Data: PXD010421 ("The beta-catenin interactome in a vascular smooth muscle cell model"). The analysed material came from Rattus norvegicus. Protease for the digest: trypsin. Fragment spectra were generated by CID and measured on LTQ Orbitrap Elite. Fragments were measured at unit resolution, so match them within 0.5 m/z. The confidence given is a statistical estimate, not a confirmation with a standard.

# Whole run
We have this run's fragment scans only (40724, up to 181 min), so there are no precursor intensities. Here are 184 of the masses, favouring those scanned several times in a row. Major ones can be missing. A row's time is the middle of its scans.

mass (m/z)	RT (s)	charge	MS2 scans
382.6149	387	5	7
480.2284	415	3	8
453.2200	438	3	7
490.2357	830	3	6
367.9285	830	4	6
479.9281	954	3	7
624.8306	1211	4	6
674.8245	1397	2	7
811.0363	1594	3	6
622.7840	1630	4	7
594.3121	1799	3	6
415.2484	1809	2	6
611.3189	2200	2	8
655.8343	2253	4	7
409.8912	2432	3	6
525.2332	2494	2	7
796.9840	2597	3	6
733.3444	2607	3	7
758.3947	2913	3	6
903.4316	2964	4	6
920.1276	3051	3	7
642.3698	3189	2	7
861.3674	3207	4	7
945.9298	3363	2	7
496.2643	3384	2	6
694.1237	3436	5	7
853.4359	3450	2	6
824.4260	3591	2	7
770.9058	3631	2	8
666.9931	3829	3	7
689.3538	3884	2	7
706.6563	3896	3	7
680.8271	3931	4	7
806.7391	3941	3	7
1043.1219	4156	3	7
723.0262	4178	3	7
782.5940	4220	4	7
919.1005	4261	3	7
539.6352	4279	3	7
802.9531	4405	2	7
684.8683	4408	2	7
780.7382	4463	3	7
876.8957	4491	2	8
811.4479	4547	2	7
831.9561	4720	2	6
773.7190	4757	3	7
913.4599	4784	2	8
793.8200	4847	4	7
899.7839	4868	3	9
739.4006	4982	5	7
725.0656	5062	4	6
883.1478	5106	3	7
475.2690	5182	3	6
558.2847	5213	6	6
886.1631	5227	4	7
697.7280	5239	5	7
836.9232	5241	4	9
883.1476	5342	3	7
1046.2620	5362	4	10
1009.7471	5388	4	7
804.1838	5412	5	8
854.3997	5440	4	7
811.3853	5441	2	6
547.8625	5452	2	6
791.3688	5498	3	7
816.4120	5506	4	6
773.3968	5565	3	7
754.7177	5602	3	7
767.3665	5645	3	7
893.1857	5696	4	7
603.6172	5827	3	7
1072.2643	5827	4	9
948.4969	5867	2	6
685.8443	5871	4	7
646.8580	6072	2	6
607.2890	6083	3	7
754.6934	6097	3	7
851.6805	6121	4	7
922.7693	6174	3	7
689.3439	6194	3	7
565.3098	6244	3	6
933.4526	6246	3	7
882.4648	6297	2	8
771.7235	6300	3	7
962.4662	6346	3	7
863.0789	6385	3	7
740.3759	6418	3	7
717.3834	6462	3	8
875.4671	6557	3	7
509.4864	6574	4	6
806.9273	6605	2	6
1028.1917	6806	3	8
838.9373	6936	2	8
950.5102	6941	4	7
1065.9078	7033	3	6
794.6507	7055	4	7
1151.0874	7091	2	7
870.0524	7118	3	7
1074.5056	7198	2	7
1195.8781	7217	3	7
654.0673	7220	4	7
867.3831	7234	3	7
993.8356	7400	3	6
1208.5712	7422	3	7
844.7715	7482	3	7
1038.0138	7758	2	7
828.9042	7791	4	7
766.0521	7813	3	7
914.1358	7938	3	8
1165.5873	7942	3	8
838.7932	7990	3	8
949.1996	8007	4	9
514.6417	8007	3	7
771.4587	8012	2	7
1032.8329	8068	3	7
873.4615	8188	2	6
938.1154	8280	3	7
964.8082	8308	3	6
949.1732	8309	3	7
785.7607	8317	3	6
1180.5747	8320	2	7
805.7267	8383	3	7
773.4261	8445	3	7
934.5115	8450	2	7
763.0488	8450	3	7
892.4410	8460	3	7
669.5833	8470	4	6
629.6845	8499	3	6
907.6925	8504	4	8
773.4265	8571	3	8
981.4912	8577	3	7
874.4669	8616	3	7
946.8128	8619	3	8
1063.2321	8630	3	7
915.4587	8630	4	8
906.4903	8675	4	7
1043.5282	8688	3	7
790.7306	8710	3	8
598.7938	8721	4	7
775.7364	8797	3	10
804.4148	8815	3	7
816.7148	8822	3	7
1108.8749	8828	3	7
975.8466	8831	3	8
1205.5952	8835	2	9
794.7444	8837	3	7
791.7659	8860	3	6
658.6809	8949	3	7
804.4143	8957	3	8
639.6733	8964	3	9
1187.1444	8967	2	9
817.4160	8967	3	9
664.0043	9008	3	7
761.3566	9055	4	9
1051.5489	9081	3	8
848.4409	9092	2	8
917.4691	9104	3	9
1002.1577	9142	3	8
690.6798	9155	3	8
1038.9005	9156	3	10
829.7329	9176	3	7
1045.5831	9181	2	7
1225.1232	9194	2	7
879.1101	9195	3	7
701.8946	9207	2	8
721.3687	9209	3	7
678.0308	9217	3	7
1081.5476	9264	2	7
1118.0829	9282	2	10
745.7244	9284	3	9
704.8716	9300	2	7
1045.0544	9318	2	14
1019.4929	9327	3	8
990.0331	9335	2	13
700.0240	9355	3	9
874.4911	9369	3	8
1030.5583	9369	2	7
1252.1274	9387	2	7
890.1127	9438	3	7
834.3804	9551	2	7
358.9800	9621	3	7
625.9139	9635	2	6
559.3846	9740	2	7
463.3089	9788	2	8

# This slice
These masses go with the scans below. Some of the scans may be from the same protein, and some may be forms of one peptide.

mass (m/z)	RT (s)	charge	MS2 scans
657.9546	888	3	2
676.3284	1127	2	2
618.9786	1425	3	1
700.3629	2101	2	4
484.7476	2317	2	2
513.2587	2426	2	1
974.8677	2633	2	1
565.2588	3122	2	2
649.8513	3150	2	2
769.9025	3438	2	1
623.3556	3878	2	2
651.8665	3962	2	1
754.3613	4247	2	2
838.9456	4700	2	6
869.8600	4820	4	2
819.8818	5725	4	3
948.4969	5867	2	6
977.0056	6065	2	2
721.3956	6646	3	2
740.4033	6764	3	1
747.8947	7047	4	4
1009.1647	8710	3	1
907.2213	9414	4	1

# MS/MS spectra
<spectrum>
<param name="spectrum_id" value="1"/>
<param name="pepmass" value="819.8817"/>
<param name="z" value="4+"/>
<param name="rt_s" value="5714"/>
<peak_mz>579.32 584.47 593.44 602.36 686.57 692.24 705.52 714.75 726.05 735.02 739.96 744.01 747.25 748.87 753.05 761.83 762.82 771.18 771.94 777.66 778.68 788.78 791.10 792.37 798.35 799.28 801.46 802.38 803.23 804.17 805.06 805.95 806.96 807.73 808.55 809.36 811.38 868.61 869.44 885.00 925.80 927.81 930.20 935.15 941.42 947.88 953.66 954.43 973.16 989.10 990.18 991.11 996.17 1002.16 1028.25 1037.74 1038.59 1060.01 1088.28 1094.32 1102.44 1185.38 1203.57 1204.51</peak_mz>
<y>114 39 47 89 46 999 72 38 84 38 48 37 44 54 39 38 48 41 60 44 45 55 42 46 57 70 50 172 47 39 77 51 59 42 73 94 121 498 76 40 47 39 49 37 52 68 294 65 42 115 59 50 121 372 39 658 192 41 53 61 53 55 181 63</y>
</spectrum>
Interpretation: none found

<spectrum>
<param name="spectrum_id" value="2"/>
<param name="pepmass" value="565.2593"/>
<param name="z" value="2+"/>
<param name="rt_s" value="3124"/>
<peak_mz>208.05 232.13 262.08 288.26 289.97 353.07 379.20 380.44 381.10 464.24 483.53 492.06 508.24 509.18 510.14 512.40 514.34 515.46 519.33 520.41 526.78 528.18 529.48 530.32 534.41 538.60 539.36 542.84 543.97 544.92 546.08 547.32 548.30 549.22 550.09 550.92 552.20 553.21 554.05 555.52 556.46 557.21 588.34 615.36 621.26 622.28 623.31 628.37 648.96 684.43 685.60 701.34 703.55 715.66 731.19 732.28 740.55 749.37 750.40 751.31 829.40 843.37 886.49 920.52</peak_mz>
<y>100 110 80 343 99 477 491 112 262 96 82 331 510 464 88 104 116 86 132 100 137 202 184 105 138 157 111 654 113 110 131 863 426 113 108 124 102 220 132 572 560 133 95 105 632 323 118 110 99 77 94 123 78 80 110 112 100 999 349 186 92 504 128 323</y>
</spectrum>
Interpretation: (+57.02)-C(+57.02)YQLEFGR
Certainty: 70%
Other contenders: none close
Protein: Annexin (Anxa7, F7F6D1), if the peptide is right
Peak labels: 232.13: y2; 353.07: a2; 379.20: y3; 381.10: b2; 492.06: b3-NH3; 508.24: y4; 621.26: y5; 749.37: y6; 750.40: y6 iso1

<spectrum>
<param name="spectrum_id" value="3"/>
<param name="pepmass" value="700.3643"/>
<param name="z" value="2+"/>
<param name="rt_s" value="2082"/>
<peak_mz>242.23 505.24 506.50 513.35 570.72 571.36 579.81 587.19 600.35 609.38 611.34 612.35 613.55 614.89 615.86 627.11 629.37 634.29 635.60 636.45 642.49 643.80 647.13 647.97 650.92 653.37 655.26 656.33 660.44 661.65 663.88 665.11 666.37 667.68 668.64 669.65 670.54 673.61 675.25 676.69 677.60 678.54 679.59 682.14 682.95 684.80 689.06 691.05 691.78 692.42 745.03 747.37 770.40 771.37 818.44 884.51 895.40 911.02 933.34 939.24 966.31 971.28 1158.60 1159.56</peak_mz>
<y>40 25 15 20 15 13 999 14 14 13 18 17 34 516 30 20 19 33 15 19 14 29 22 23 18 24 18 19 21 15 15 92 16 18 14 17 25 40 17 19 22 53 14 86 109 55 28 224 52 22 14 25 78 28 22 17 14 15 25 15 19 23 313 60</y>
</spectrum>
Interpretation: LQPQDALETQTR
Certainty: 99%
Other contenders: none close
Protein: mRNA cap guanine-N(7) methyltransferase (Rnmt, Q5U2U7)
Peak labels: 242.23: b2; 505.24: y4; 579.81: y10(2+); 634.29: y5; 643.80: y11(2+); 653.37: b6; 691.05: precursor-H2O(2+); 747.37: y6; 818.44: y7; 933.34: y8; 1158.60: y10; 1159.56: y10 iso1

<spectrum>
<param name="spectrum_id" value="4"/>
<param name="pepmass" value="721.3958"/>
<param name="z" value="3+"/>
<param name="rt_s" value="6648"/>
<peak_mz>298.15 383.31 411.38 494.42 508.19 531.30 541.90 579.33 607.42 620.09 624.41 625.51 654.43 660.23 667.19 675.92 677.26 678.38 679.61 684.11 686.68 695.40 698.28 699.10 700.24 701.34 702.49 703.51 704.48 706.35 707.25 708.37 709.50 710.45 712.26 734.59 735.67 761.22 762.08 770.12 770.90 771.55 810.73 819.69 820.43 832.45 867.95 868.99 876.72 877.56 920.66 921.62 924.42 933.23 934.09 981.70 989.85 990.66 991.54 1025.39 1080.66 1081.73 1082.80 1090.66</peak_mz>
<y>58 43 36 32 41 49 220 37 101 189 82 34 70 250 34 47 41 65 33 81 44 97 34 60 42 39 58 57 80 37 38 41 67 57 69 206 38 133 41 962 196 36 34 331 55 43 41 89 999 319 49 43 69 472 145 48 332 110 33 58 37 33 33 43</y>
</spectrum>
Interpretation: LALLNVATQGVHLWDLQDR
Certainty: 99%
Other contenders: none close
Protein: WD repeat-containing protein 26 (Wdr26, F1LTR1)
Peak labels: 298.15: b3; 411.38: b4; 531.30: y4; 541.90: y8(2+); 607.42: b6-NH3; 620.09: y10(2+); 624.41: b6; 625.51: b6 iso1; 660.23: y17(3+); 684.11: y11(2+); 695.40: b7; 734.59: y12(2+); 761.22: y13-H2O(2+) or y13-NH3(2+); 770.12: y13(2+); 819.69: y14(2+); 832.45: y6; 876.72: y15(2+); 933.23: y16(2+); 989.85: y17(2+); 1080.66: b11

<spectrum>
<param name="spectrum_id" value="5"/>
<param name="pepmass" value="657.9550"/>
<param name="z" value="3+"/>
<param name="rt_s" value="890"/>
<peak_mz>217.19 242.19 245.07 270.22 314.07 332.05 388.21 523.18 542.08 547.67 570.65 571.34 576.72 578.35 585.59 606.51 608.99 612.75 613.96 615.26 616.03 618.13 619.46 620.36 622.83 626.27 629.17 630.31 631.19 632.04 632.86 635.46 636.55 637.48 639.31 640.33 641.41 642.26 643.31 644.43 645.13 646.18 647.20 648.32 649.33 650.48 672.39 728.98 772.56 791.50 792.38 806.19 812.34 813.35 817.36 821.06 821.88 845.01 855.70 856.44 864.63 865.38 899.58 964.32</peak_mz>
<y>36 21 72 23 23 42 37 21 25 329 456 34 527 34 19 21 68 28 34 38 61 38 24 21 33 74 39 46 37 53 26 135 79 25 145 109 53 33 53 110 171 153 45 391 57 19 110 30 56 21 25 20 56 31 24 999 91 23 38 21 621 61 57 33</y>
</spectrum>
Interpretation: DESPSINHQM(+15.99)AQEDAQR
Certainty: 99%
Other contenders: none close
Protein: Annexin (Anxa7, F7F6D1)
Peak labels: 245.07: b2; 314.07: b3-H2O; 332.05: b3; 547.67: y14(3+); 576.72: y15(3+); 578.35: b10(2+); 615.26: y10(2+); 629.17: b6; 672.39: y11(2+); 728.98: y12(2+); 772.56: y13(2+); 817.36: y7; 821.06: y14(2+); 864.63: y15(2+); 964.32: y8

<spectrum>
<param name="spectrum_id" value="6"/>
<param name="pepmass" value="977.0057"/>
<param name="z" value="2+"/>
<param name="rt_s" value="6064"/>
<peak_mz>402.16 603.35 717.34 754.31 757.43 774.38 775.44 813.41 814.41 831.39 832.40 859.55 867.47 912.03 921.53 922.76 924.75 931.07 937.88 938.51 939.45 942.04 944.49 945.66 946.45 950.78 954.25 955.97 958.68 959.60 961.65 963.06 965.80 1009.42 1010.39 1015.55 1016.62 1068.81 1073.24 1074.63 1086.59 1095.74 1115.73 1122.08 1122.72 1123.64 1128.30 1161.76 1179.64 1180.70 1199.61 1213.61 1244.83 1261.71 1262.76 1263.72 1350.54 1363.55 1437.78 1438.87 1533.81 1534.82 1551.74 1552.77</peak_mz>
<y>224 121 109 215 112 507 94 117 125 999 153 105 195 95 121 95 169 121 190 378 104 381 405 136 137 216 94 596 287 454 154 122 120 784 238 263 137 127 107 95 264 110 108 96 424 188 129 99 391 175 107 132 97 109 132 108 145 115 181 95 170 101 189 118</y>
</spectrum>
Interpretation: (+57.02)-YVASYLLAALGGNSNPSAK
Certainty: 75%
Other contenders: none close
Protein: Large ribosomal subunit protein P2 (Rplp2, P02401), if the peptide is right
Peak labels: 402.16: y4; 603.35: y6; 717.34: y7; 754.31: b6; 774.38: y8; 775.44: y8 iso1; 813.41: y9-H2O; 814.41: y9-NH3; 831.39: y9; 832.40: y9 iso1; 867.47: b7; 938.51: b8; 939.45: b8 iso1; 944.49: y10; 945.66: y10 iso1; 1009.42: b9; 1010.39: b9 iso1; 1015.55: y11; 1016.62: y11 iso1; 1086.59: y12; 1122.72: b10; 1123.64: b10 iso1; 1179.64: b11; 1180.70: b11 iso1; 1199.61: y13; 1437.78: b14; 1438.87: b14 iso1; 1533.81: b15-H2O; 1534.82: b15-H2O iso1; 1551.74: b15; 1552.77: b15 iso1

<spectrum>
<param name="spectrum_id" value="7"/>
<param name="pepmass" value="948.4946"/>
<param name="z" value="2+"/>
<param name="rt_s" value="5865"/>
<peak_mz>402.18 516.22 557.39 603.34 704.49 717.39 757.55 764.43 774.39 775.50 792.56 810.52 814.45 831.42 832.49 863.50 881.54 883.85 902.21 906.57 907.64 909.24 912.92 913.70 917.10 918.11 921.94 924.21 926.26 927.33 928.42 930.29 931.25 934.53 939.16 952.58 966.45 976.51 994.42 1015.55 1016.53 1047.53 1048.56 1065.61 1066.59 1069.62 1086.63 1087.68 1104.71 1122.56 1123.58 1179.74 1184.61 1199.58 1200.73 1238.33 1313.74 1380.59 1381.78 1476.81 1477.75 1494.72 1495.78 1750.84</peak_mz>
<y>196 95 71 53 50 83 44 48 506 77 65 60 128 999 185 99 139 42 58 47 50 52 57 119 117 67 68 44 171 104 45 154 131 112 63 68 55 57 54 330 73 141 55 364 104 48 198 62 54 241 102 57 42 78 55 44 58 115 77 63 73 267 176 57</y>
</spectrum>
Interpretation: YVASYLLAALGGNSNPSAK
Certainty: 99%
Other contenders: none close
Protein: Large ribosomal subunit protein P2 (Rplp2, P02401)
Peak labels: 402.18: y4; 516.22: y5; 603.34: y6; 717.39: y7; 774.39: y8; 775.50: y8 iso1; 792.56: b7-H2O; 810.52: b7; 814.45: y9-NH3; 831.42: y9; 832.49: y9 iso1; 863.50: b8-H2O; 881.54: b8; 934.53: b9-H2O; 952.58: b9; 1015.55: y11; 1016.53: y11 iso1; 1047.53: b10-H2O; 1048.56: b10-H2O iso1; 1065.61: b10; 1066.59: b10 iso1; 1069.62: y12-NH3; 1086.63: y12; 1087.68: y12 iso1; 1104.71: b11-H2O; 1122.56: b11; 1123.58: b11 iso1; 1179.74: b12; 1199.58: y13; 1200.73: y13 iso1; 1380.59: b14; 1381.78: b14 iso1; 1476.81: b15-H2O; 1477.75: b15-NH3; 1494.72: b15; 1495.78: b15 iso1

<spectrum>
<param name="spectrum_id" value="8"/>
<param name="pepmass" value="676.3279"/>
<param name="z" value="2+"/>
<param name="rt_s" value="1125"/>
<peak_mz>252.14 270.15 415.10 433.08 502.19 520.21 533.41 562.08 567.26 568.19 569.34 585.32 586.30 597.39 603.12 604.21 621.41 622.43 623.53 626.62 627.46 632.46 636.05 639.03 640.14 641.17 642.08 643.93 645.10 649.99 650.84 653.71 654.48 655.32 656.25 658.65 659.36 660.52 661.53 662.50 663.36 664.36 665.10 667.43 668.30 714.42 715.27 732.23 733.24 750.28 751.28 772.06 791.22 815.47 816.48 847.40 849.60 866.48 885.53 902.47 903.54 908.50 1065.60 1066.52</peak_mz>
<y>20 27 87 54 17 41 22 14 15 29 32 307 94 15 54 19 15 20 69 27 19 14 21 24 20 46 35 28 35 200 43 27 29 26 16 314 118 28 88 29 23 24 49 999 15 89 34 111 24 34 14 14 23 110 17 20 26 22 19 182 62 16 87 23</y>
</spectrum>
Interpretation: (+57.02)-QTYSTEPNNLK
Certainty: 65%
Other contenders: none close
Protein: Large ribosomal subunit protein eL28 (Rpl28, P17702), if the peptide is right
Peak labels: 270.15: b2-NH3; 520.21: b4-NH3; 533.41: y9(2+); 585.32: y5; 586.30: y5 iso1; 667.43: precursor-H2O(2+); 714.42: y6; 715.27: y6 iso1; 750.28: b6-NH3; 751.28: b6-NH3 iso1; 815.47: y7; 816.48: y7 iso1; 902.47: y8; 903.54: y8 iso1; 1065.60: y9; 1066.52: y9 iso1

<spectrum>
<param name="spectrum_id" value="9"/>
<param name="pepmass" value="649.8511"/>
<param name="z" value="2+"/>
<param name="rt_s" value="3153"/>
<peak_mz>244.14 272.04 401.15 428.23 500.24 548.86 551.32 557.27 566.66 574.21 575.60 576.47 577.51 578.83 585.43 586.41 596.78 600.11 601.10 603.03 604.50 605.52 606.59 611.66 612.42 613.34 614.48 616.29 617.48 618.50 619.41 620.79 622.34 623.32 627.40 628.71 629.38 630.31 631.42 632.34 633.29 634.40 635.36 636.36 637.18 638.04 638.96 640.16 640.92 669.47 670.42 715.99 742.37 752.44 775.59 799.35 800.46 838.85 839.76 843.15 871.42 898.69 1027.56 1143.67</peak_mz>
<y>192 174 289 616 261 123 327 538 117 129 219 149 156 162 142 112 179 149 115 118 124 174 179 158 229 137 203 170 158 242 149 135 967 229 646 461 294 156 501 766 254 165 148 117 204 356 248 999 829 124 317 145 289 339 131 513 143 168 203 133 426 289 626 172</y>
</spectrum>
Interpretation: (+57.02)-TLEVEIEPGVR
Certainty: 60%
Other contenders: none close
Protein: DnaJ homolog subfamily B member 11 (Dnajb11, Q6TUG0), if the peptide is right
Peak labels: 244.14: a2; 272.04: b2; 401.15: b3; 428.23: y4; 500.24: b4; 557.27: y5; 629.38: b5; 630.31: b5 iso1; 670.42: y6; 742.37: b6; 799.35: y7; 800.46: y7 iso1; 871.42: b7; 1027.56: y9

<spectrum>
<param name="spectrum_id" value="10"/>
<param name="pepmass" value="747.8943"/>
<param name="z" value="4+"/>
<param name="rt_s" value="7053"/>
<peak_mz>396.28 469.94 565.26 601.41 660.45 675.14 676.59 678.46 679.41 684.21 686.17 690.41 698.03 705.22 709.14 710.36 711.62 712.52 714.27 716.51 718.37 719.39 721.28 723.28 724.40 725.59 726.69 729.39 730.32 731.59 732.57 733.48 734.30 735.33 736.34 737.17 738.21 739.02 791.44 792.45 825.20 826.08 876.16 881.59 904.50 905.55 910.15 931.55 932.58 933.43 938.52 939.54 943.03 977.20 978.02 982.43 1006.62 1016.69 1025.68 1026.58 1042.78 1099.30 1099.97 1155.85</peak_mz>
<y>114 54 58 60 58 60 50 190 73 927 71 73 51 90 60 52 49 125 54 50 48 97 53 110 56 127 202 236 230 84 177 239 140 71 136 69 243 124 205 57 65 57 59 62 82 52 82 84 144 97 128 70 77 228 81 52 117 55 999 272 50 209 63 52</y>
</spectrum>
Interpretation: unknown

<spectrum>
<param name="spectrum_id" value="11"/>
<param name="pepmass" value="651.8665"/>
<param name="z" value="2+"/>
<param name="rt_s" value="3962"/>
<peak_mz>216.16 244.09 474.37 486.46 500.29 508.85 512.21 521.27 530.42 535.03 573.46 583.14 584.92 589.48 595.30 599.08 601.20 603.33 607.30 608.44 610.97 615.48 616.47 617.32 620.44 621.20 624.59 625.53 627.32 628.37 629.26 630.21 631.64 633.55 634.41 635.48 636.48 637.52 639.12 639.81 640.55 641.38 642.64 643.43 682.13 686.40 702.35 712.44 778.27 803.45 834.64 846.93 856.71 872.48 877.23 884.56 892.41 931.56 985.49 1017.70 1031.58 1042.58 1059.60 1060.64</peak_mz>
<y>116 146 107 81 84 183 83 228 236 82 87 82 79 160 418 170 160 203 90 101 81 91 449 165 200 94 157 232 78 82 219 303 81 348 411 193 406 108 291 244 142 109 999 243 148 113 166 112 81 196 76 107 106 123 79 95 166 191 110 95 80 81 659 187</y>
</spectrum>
Interpretation: no reliable match

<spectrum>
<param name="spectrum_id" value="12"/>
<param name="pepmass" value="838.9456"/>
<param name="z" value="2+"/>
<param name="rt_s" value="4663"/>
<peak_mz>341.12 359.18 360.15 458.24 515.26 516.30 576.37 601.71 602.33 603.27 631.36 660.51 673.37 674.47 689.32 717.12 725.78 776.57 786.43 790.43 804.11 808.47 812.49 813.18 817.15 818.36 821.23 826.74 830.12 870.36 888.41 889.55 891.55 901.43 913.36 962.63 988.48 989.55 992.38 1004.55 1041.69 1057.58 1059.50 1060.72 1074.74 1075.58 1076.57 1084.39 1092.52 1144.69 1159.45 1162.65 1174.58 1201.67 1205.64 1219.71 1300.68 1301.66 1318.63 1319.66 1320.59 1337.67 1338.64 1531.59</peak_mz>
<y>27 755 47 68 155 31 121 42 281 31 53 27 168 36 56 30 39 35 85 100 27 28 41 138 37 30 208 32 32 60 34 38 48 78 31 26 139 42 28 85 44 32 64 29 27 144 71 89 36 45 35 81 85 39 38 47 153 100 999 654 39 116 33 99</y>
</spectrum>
Interpretation: no peptide assigned

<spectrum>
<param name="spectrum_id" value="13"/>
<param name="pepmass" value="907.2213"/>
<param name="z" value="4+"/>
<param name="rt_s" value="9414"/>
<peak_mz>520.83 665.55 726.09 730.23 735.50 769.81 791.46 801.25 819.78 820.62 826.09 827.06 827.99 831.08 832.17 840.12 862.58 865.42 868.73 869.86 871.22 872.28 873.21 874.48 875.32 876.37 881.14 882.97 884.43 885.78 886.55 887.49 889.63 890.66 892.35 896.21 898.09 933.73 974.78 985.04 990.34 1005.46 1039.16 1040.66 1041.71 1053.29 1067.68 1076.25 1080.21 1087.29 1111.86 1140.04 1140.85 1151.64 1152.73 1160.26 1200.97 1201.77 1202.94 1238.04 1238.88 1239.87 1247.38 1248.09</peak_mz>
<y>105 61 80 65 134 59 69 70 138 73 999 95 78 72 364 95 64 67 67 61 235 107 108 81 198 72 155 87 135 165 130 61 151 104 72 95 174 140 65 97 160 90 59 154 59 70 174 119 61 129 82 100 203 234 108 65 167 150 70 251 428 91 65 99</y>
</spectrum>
Interpretation: KLDALTTGFGFPVGAATLADEVGIDVAQHVAEDLGK
Certainty: 90%
Other contenders: none close
Protein: Trifunctional enzyme subunit alpha, mitochondrial (Hadha, Q64428)
Peak labels: 826.09: y25(3+); 881.14: b18(2+); 898.09: y17(2+); 933.73: y18(2+); 990.34: y19(2+); 1040.66: y20(2+); 1067.68: y10; 1076.25: y21(2+); 1111.86: y22(2+); 1140.04: y23(2+); 1151.64: b11; 1152.73: b11 iso1; 1238.04: y25(2+)

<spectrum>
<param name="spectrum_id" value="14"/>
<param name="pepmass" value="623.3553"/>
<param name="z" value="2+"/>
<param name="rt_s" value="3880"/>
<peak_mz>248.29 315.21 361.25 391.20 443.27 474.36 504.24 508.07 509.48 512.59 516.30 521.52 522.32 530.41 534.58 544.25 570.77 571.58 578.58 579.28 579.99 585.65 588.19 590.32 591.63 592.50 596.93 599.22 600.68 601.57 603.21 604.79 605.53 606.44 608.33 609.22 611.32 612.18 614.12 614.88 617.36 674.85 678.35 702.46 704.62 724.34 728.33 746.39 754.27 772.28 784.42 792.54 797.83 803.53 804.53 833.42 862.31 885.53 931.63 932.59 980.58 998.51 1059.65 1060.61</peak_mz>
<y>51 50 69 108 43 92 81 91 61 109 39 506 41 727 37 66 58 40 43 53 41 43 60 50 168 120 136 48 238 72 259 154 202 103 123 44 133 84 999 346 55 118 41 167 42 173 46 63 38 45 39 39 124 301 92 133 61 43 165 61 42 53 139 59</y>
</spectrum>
Interpretation: SVQQTVELLTK
Certainty: 99%
Other contenders: none close
Protein: Mediator of RNA polymerase II transcription subunit 20 (Med20, Q5XIE9)
Peak labels: 248.29: y2; 315.21: b3; 361.25: y3; 443.27: b4; 474.36: y4; 516.30: a5; 521.52: y9-H2O(2+); 530.41: y9(2+); 544.25: b5; 579.99: y10(2+); 614.12: precursor-H2O(2+); 702.46: y6; 772.28: b7; 803.53: y7; 804.53: y7 iso1; 885.53: b8; 931.63: y8; 932.59: y8 iso1; 980.58: b9-H2O; 998.51: b9; 1059.65: y9; 1060.61: y9 iso1

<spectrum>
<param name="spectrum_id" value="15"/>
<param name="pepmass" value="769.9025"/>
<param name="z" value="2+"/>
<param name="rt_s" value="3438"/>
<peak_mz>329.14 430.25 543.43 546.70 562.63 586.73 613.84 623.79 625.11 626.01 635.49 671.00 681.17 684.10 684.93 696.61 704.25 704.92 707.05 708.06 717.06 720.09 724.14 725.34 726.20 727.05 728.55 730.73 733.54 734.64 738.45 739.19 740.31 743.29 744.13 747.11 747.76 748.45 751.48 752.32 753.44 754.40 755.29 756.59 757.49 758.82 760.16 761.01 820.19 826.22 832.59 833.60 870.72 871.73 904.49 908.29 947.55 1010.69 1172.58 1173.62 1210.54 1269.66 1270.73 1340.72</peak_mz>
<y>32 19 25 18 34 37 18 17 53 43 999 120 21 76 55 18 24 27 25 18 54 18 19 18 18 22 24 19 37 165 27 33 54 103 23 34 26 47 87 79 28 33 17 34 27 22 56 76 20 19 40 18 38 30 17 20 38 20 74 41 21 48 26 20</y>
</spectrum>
Interpretation: TPAPPGADAAFLTPGR
Certainty: 99%
Other contenders: none close
Protein: Nidogen-2 (Nid2, B5DFC9)
Peak labels: 329.14: y3; 430.25: y4; 543.43: y5; 635.49: y13(2+); 671.00: y14(2+); 743.29: y7-H2O; 744.13: y7-H2O iso1; 761.01: precursor-H2O(2+); 832.59: y8; 833.60: y8 iso1; 947.55: y9; 1172.58: y12; 1173.62: y12 iso1; 1210.54: b13; 1269.66: y13; 1270.73: y13 iso1; 1340.72: y14

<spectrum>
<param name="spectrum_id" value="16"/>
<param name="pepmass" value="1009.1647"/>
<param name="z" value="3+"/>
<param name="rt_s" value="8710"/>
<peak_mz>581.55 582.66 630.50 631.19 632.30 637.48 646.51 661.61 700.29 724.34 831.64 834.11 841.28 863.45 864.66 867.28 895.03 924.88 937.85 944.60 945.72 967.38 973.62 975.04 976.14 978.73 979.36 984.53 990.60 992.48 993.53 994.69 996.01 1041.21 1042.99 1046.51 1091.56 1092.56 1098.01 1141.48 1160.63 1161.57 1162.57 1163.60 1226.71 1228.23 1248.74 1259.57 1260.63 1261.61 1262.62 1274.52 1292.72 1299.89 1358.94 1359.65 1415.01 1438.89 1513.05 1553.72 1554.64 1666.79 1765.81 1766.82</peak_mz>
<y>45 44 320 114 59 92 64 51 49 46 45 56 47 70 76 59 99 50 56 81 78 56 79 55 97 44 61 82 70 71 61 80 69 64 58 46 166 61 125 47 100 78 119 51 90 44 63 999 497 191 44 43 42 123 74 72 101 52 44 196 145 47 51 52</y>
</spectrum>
Interpretation: VPFTEEQLFSIFDIVPGLEYC(+57.02)EVHR selected as M+1
Certainty: 90%
Other contenders: none close
Protein: RNA-binding protein 45 (Rbm45, Q8CFD1)
Peak labels: 630.50: y10(2+); 700.29: y5; 834.11: b14(2+); 863.45: y6; 944.60: b8; 976.14: y24(3+); 992.48: y7; 1041.21: y17(2+); 1091.56: b9; 1092.56: b9 iso1; 1098.01: y18(2+); 1160.63: b10-H2O; 1162.57: y9; 1163.60: y9 iso1; 1259.57: y10; 1260.63: y10 iso1; 1415.01: y23(2+); 1438.89: b12; 1553.72: b13; 1554.64: b13 iso1; 1666.79: b14; 1765.81: b15; 1766.82: b15 iso1

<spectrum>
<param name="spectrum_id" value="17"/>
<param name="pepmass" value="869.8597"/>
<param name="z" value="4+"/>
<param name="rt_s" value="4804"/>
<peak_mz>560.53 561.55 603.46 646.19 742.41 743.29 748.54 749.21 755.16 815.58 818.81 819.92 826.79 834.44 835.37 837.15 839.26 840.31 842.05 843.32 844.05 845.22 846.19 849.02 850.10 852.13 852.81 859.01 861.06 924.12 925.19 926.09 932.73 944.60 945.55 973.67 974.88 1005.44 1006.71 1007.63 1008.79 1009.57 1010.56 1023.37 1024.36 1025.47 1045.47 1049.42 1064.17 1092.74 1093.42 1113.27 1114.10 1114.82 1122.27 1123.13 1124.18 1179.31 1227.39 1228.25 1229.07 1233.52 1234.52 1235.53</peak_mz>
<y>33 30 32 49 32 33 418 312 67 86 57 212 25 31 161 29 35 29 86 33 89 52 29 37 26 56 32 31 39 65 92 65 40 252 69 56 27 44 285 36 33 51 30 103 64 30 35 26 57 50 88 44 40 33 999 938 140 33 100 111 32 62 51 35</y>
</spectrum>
Interpretation: LSSGDWGC(+57.02)C(+57.02)PIPEAVC(+57.02)C(+57.02)LDHQHC(+57.02)C(+57.02)PQGFK selected as M+1
Certainty: 75%
Other contenders: LSSGDWGC(+57.02)C(+57.02)PIPEAVC(+57.02)C(+57.02)LDHQHC(+57.02)C(+57.02)PQ(+0.98)GFK [5%]; LSSGDWGC(+57.02)C(+57.02)PIPEAVC(+57.02)C(+57.02)LDHQ(+0.98)HC(+57.02)C(+57.02)PQGFK [5%]
Protein: a variant or close relative of Progranulin (Grn, P23785)
Peak labels (first sequence): 646.19: b6; 748.54: y18(3+); 815.58: b15(2+); 835.37: a8; 844.05: y13(2+); 925.19: y22(3+); 1023.37: b9; 1024.36: b9 iso1; 1122.27: y18(2+); 1227.39: y20(2+); 1233.52: b11; 1234.52: b11 iso1

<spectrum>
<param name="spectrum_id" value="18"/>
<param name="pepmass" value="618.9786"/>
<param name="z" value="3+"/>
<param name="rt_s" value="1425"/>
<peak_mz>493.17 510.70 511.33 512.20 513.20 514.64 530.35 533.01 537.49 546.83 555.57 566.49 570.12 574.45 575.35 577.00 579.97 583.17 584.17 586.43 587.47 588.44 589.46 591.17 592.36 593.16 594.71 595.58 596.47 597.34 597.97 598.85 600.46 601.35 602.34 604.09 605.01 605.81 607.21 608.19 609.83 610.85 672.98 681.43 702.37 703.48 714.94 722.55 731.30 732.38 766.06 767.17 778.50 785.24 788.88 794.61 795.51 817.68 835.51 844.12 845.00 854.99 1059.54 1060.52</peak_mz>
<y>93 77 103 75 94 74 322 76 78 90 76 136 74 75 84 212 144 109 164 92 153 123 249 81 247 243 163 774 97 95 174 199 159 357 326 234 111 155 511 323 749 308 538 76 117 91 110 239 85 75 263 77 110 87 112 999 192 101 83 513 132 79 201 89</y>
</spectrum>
Interpretation: APVGSVVSVPSH(+57.02)SSASSDK
Certainty: 65%
Other contenders: none close
Protein: Arf-GAP domain and FG repeat-containing protein 1 (Agfg1, Q4KLH5), if the peptide is right
Peak labels: 530.35: y16(3+) or y10(2+); 594.71: y6; 672.98: y13(2+); 681.43: y7; 794.61: y16(2+); 844.12: y17(2+)

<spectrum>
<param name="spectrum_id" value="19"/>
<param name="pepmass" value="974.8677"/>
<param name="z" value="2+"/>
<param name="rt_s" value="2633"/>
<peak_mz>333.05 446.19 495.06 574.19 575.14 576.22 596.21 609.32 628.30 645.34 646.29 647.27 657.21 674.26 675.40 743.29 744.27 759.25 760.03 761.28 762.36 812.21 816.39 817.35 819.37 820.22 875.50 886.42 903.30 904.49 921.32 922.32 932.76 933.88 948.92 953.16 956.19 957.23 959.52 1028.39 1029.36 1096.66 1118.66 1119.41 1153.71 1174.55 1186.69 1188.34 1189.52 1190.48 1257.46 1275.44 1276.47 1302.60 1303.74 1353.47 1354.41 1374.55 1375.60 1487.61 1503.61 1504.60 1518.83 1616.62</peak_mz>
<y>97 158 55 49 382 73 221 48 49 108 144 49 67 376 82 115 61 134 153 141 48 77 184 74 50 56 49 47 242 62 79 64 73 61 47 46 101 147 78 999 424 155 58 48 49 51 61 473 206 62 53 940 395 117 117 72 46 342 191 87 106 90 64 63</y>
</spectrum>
Interpretation: (+57.02)-C(+57.02)DLEVSC(+57.02)PDGYTC(+57.02)C(+57.02)R
Certainty: 70%
Other contenders: C(+57.02)D(+57.02)LEVSC(+57.02)PDGYTC(+57.02)C(+57.02)R [5%]
The peaks do not settle the modification site.
Protein: Progranulin (Grn, P23785), if the peptide is right
Peak labels (first sequence): 333.05: b2; 446.19: b3; 495.06: y3; 575.14: b4; 576.22: b4 iso1; 596.21: y4; 646.29: a5; 657.21: b5-NH3; 674.26: b5; 675.40: b5 iso1; 743.29: b6-H2O; 759.25: y5; 761.28: b6; 762.36: b6 iso1; 816.39: y6; 817.35: y6 iso1; 903.30: b7-H2O; 904.49: b7-H2O iso1; 921.32: b7; 1028.39: y8; 1029.36: y8 iso1; 1188.34: y9; 1189.52: y9 iso1; 1257.46: y10-H2O; 1275.44: y10; 1276.47: y10 iso1; 1353.47: b11; 1354.41: b11 iso1; 1374.55: y11; 1375.60: y11 iso1; 1503.61: y12; 1504.60: y12 iso1; 1616.62: y13

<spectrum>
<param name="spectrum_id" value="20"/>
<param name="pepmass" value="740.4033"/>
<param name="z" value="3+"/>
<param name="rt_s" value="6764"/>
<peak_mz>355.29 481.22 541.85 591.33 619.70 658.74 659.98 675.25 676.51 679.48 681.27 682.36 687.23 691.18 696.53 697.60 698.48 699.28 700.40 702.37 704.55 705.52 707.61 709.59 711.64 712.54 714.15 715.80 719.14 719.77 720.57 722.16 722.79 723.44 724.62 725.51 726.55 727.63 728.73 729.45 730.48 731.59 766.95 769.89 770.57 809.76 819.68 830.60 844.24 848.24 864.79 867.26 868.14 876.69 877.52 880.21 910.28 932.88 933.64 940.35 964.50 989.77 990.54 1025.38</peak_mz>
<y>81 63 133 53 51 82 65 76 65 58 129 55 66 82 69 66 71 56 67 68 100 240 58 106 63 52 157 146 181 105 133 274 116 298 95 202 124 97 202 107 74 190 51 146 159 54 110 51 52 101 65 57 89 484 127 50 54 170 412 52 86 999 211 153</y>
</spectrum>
Compared with scan 4, the neutral mass is about 57.02 Da heavier. Recurring here: scan 4's y8(2+), y13(2+), y14(2+), y15(2+), y16(2+) and y17(2+). Moved by the same mass: that scan's b3 to 355.29, b6 to 681.27.
Interpretation: (+57.02)-LALLNVATQGVHLWDLQDR
Certainty: 80%
Other contenders: none close
Protein: WD repeat-containing protein 26 (Wdr26, F1LTR1), if the peptide is right
Peak labels: 355.29: b3; 541.85: y8(2+); 591.33: y9(2+); 681.27: b6; 682.36: b6 iso1; 769.89: y13(2+); 819.68: y14(2+); 876.69: y15(2+); 932.88: y16(2+); 989.77: y17(2+); 1025.38: y18(2+)

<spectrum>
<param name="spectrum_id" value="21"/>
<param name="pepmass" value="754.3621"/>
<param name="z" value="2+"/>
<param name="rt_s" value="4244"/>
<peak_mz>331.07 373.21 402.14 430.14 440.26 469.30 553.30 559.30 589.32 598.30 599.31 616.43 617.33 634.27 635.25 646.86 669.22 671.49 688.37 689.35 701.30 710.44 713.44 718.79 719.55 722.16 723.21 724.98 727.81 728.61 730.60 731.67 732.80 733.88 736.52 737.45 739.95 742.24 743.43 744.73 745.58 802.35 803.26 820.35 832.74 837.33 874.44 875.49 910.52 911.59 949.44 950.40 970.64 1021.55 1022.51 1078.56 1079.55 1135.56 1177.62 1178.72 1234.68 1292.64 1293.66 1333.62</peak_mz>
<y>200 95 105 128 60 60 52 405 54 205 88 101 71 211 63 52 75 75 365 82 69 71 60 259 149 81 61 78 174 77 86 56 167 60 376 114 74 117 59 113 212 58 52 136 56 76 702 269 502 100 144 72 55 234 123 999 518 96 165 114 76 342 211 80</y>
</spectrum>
Interpretation: SQDVGFWEGEVVR
Certainty: 99%
Other contenders: none close
Protein: LIM domain and actin-binding protein 1 (Lima1, F1LR10)
Peak labels: 331.07: b3; 373.21: y3; 402.14: a4; 430.14: b4; 469.30: b5-H2O; 559.30: y5; 589.32: y10(2+); 634.27: b6; 635.25: b6 iso1; 646.86: y11(2+); 688.37: y6; 689.35: y6 iso1; 745.58: precursor-H2O(2+); 802.35: b7-H2O; 820.35: b7; 874.44: y7; 875.49: y7 iso1; 949.44: b8; 950.40: b8 iso1; 1021.55: y8; 1022.51: y8 iso1; 1078.56: y9; 1079.55: y9 iso1; 1135.56: b10; 1177.62: y10; 1178.72: y10 iso1; 1234.68: b11; 1292.64: y11; 1293.66: y11 iso1; 1333.62: b12

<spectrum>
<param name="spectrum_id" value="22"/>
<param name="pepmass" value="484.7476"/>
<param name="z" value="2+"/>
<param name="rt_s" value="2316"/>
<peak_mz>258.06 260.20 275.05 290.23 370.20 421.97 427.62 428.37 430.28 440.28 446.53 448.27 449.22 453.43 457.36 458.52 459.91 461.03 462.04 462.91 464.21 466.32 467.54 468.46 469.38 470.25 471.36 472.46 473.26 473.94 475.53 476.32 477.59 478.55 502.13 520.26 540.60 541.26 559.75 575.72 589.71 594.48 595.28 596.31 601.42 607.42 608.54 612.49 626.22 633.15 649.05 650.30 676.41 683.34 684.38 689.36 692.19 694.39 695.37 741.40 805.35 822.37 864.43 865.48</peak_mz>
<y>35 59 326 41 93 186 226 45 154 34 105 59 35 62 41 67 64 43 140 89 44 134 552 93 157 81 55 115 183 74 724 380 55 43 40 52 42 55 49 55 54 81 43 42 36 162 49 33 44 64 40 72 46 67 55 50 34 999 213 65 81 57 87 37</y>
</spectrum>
Interpretation: NC(+57.02)SSFLIK
Certainty: 99%
Other contenders: none close
Protein: Large ribosomal subunit protein eL28 (Rpl28, P17702)
Peak labels: 258.06: b2-NH3; 260.20: y2; 275.05: b2; 427.62: y7(2+); 475.53: precursor-H2O(2+); 520.26: y4; 607.42: y5; 608.54: y5 iso1; 676.41: y6-H2O; 692.19: b6-NH3; 694.39: y6; 695.37: y6 iso1; 805.35: b7-NH3; 822.37: b7

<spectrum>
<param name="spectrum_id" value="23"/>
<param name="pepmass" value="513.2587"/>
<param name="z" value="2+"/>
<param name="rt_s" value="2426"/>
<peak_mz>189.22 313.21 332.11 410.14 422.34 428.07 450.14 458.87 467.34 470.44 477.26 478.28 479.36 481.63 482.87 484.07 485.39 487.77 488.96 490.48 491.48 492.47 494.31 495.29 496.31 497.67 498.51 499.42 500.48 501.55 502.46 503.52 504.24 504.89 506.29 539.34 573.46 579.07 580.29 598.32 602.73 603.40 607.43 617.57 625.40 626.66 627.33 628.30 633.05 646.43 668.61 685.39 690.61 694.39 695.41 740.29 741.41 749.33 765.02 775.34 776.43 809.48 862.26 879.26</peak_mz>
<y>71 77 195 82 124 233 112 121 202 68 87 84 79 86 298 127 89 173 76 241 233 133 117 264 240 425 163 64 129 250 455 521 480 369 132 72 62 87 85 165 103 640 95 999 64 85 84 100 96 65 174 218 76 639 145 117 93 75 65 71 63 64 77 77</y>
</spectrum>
Compared with scan 22, this peptide measures about 57.02 Da heavier. The peaks in common include that scan's y5 and y6. Shifted by that mass: scan 22's b2 to 332.11, b7 to 879.26.
Interpretation: (+57.02)-NC(+57.02)SSFLIK
Certainty: 85%
Other contenders: none close
Protein: Large ribosomal subunit protein eL28 (Rpl28, P17702)
Peak labels: 332.11: b2; 504.24: precursor-H2O(2+); 506.29: b4; 607.43: y5; 694.39: y6; 695.41: y6 iso1; 749.33: b6-NH3; 862.26: b7-NH3; 879.26: b7

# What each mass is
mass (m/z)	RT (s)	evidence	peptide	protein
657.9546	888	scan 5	DESPSINHQM(+15.99)AQEDAQR	Anxa7
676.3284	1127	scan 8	(+57.02)-QTYSTEPNNLK (uncertain)	Rpl28, if the peptide is right
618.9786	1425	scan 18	APVGSVVSVPSH(+57.02)SSASSDK (uncertain)	Agfg1, if the peptide is right
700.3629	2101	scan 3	LQPQDALETQTR	Rnmt
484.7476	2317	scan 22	NC(+57.02)SSFLIK	Rpl28
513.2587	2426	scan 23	(+57.02)-NC(+57.02)SSFLIK	Rpl28
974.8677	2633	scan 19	(+57.02)-C(+57.02)DLEVSC(+57.02)PDGYTC(+57.02)C(+57.02)R (uncertain)	Grn, if the peptide is right
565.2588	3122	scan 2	(+57.02)-C(+57.02)YQLEFGR (uncertain)	Anxa7, if the peptide is right
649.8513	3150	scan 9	(+57.02)-TLEVEIEPGVR (uncertain)	Dnajb11, if the peptide is right
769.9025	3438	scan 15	TPAPPGADAAFLTPGR	Nid2
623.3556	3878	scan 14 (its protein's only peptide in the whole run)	SVQQTVELLTK	Med20 (rests on one peptide)
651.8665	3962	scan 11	not assigned	-
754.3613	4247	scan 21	SQDVGFWEGEVVR	Lima1
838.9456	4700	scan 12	not assigned	-
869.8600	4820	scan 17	LSSGDWGC(+57.02)C(+57.02)PIPEAVC(+57.02)C(+57.02)LDHQHC(+57.02)C(+57.02)PQGFK selected as M+1 (modification uncertain)	a variant or close relative of Grn
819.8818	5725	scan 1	not assigned	-
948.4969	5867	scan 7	YVASYLLAALGGNSNPSAK	Rplp2
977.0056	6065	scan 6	(+57.02)-YVASYLLAALGGNSNPSAK (uncertain)	Rplp2, if the peptide is right
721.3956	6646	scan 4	LALLNVATQGVHLWDLQDR	Wdr26
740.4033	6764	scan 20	(+57.02)-LALLNVATQGVHLWDLQDR (uncertain)	Wdr26, if the peptide is right
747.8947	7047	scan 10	not assigned	-
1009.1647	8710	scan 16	VPFTEEQLFSIFDIVPGLEYC(+57.02)EVHR selected as M+1	Rbm45
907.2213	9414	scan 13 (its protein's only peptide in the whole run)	KLDALTTGFGFPVGAATLADEVGIDVAQHVAEDLGK	Hadha (rests on one peptide)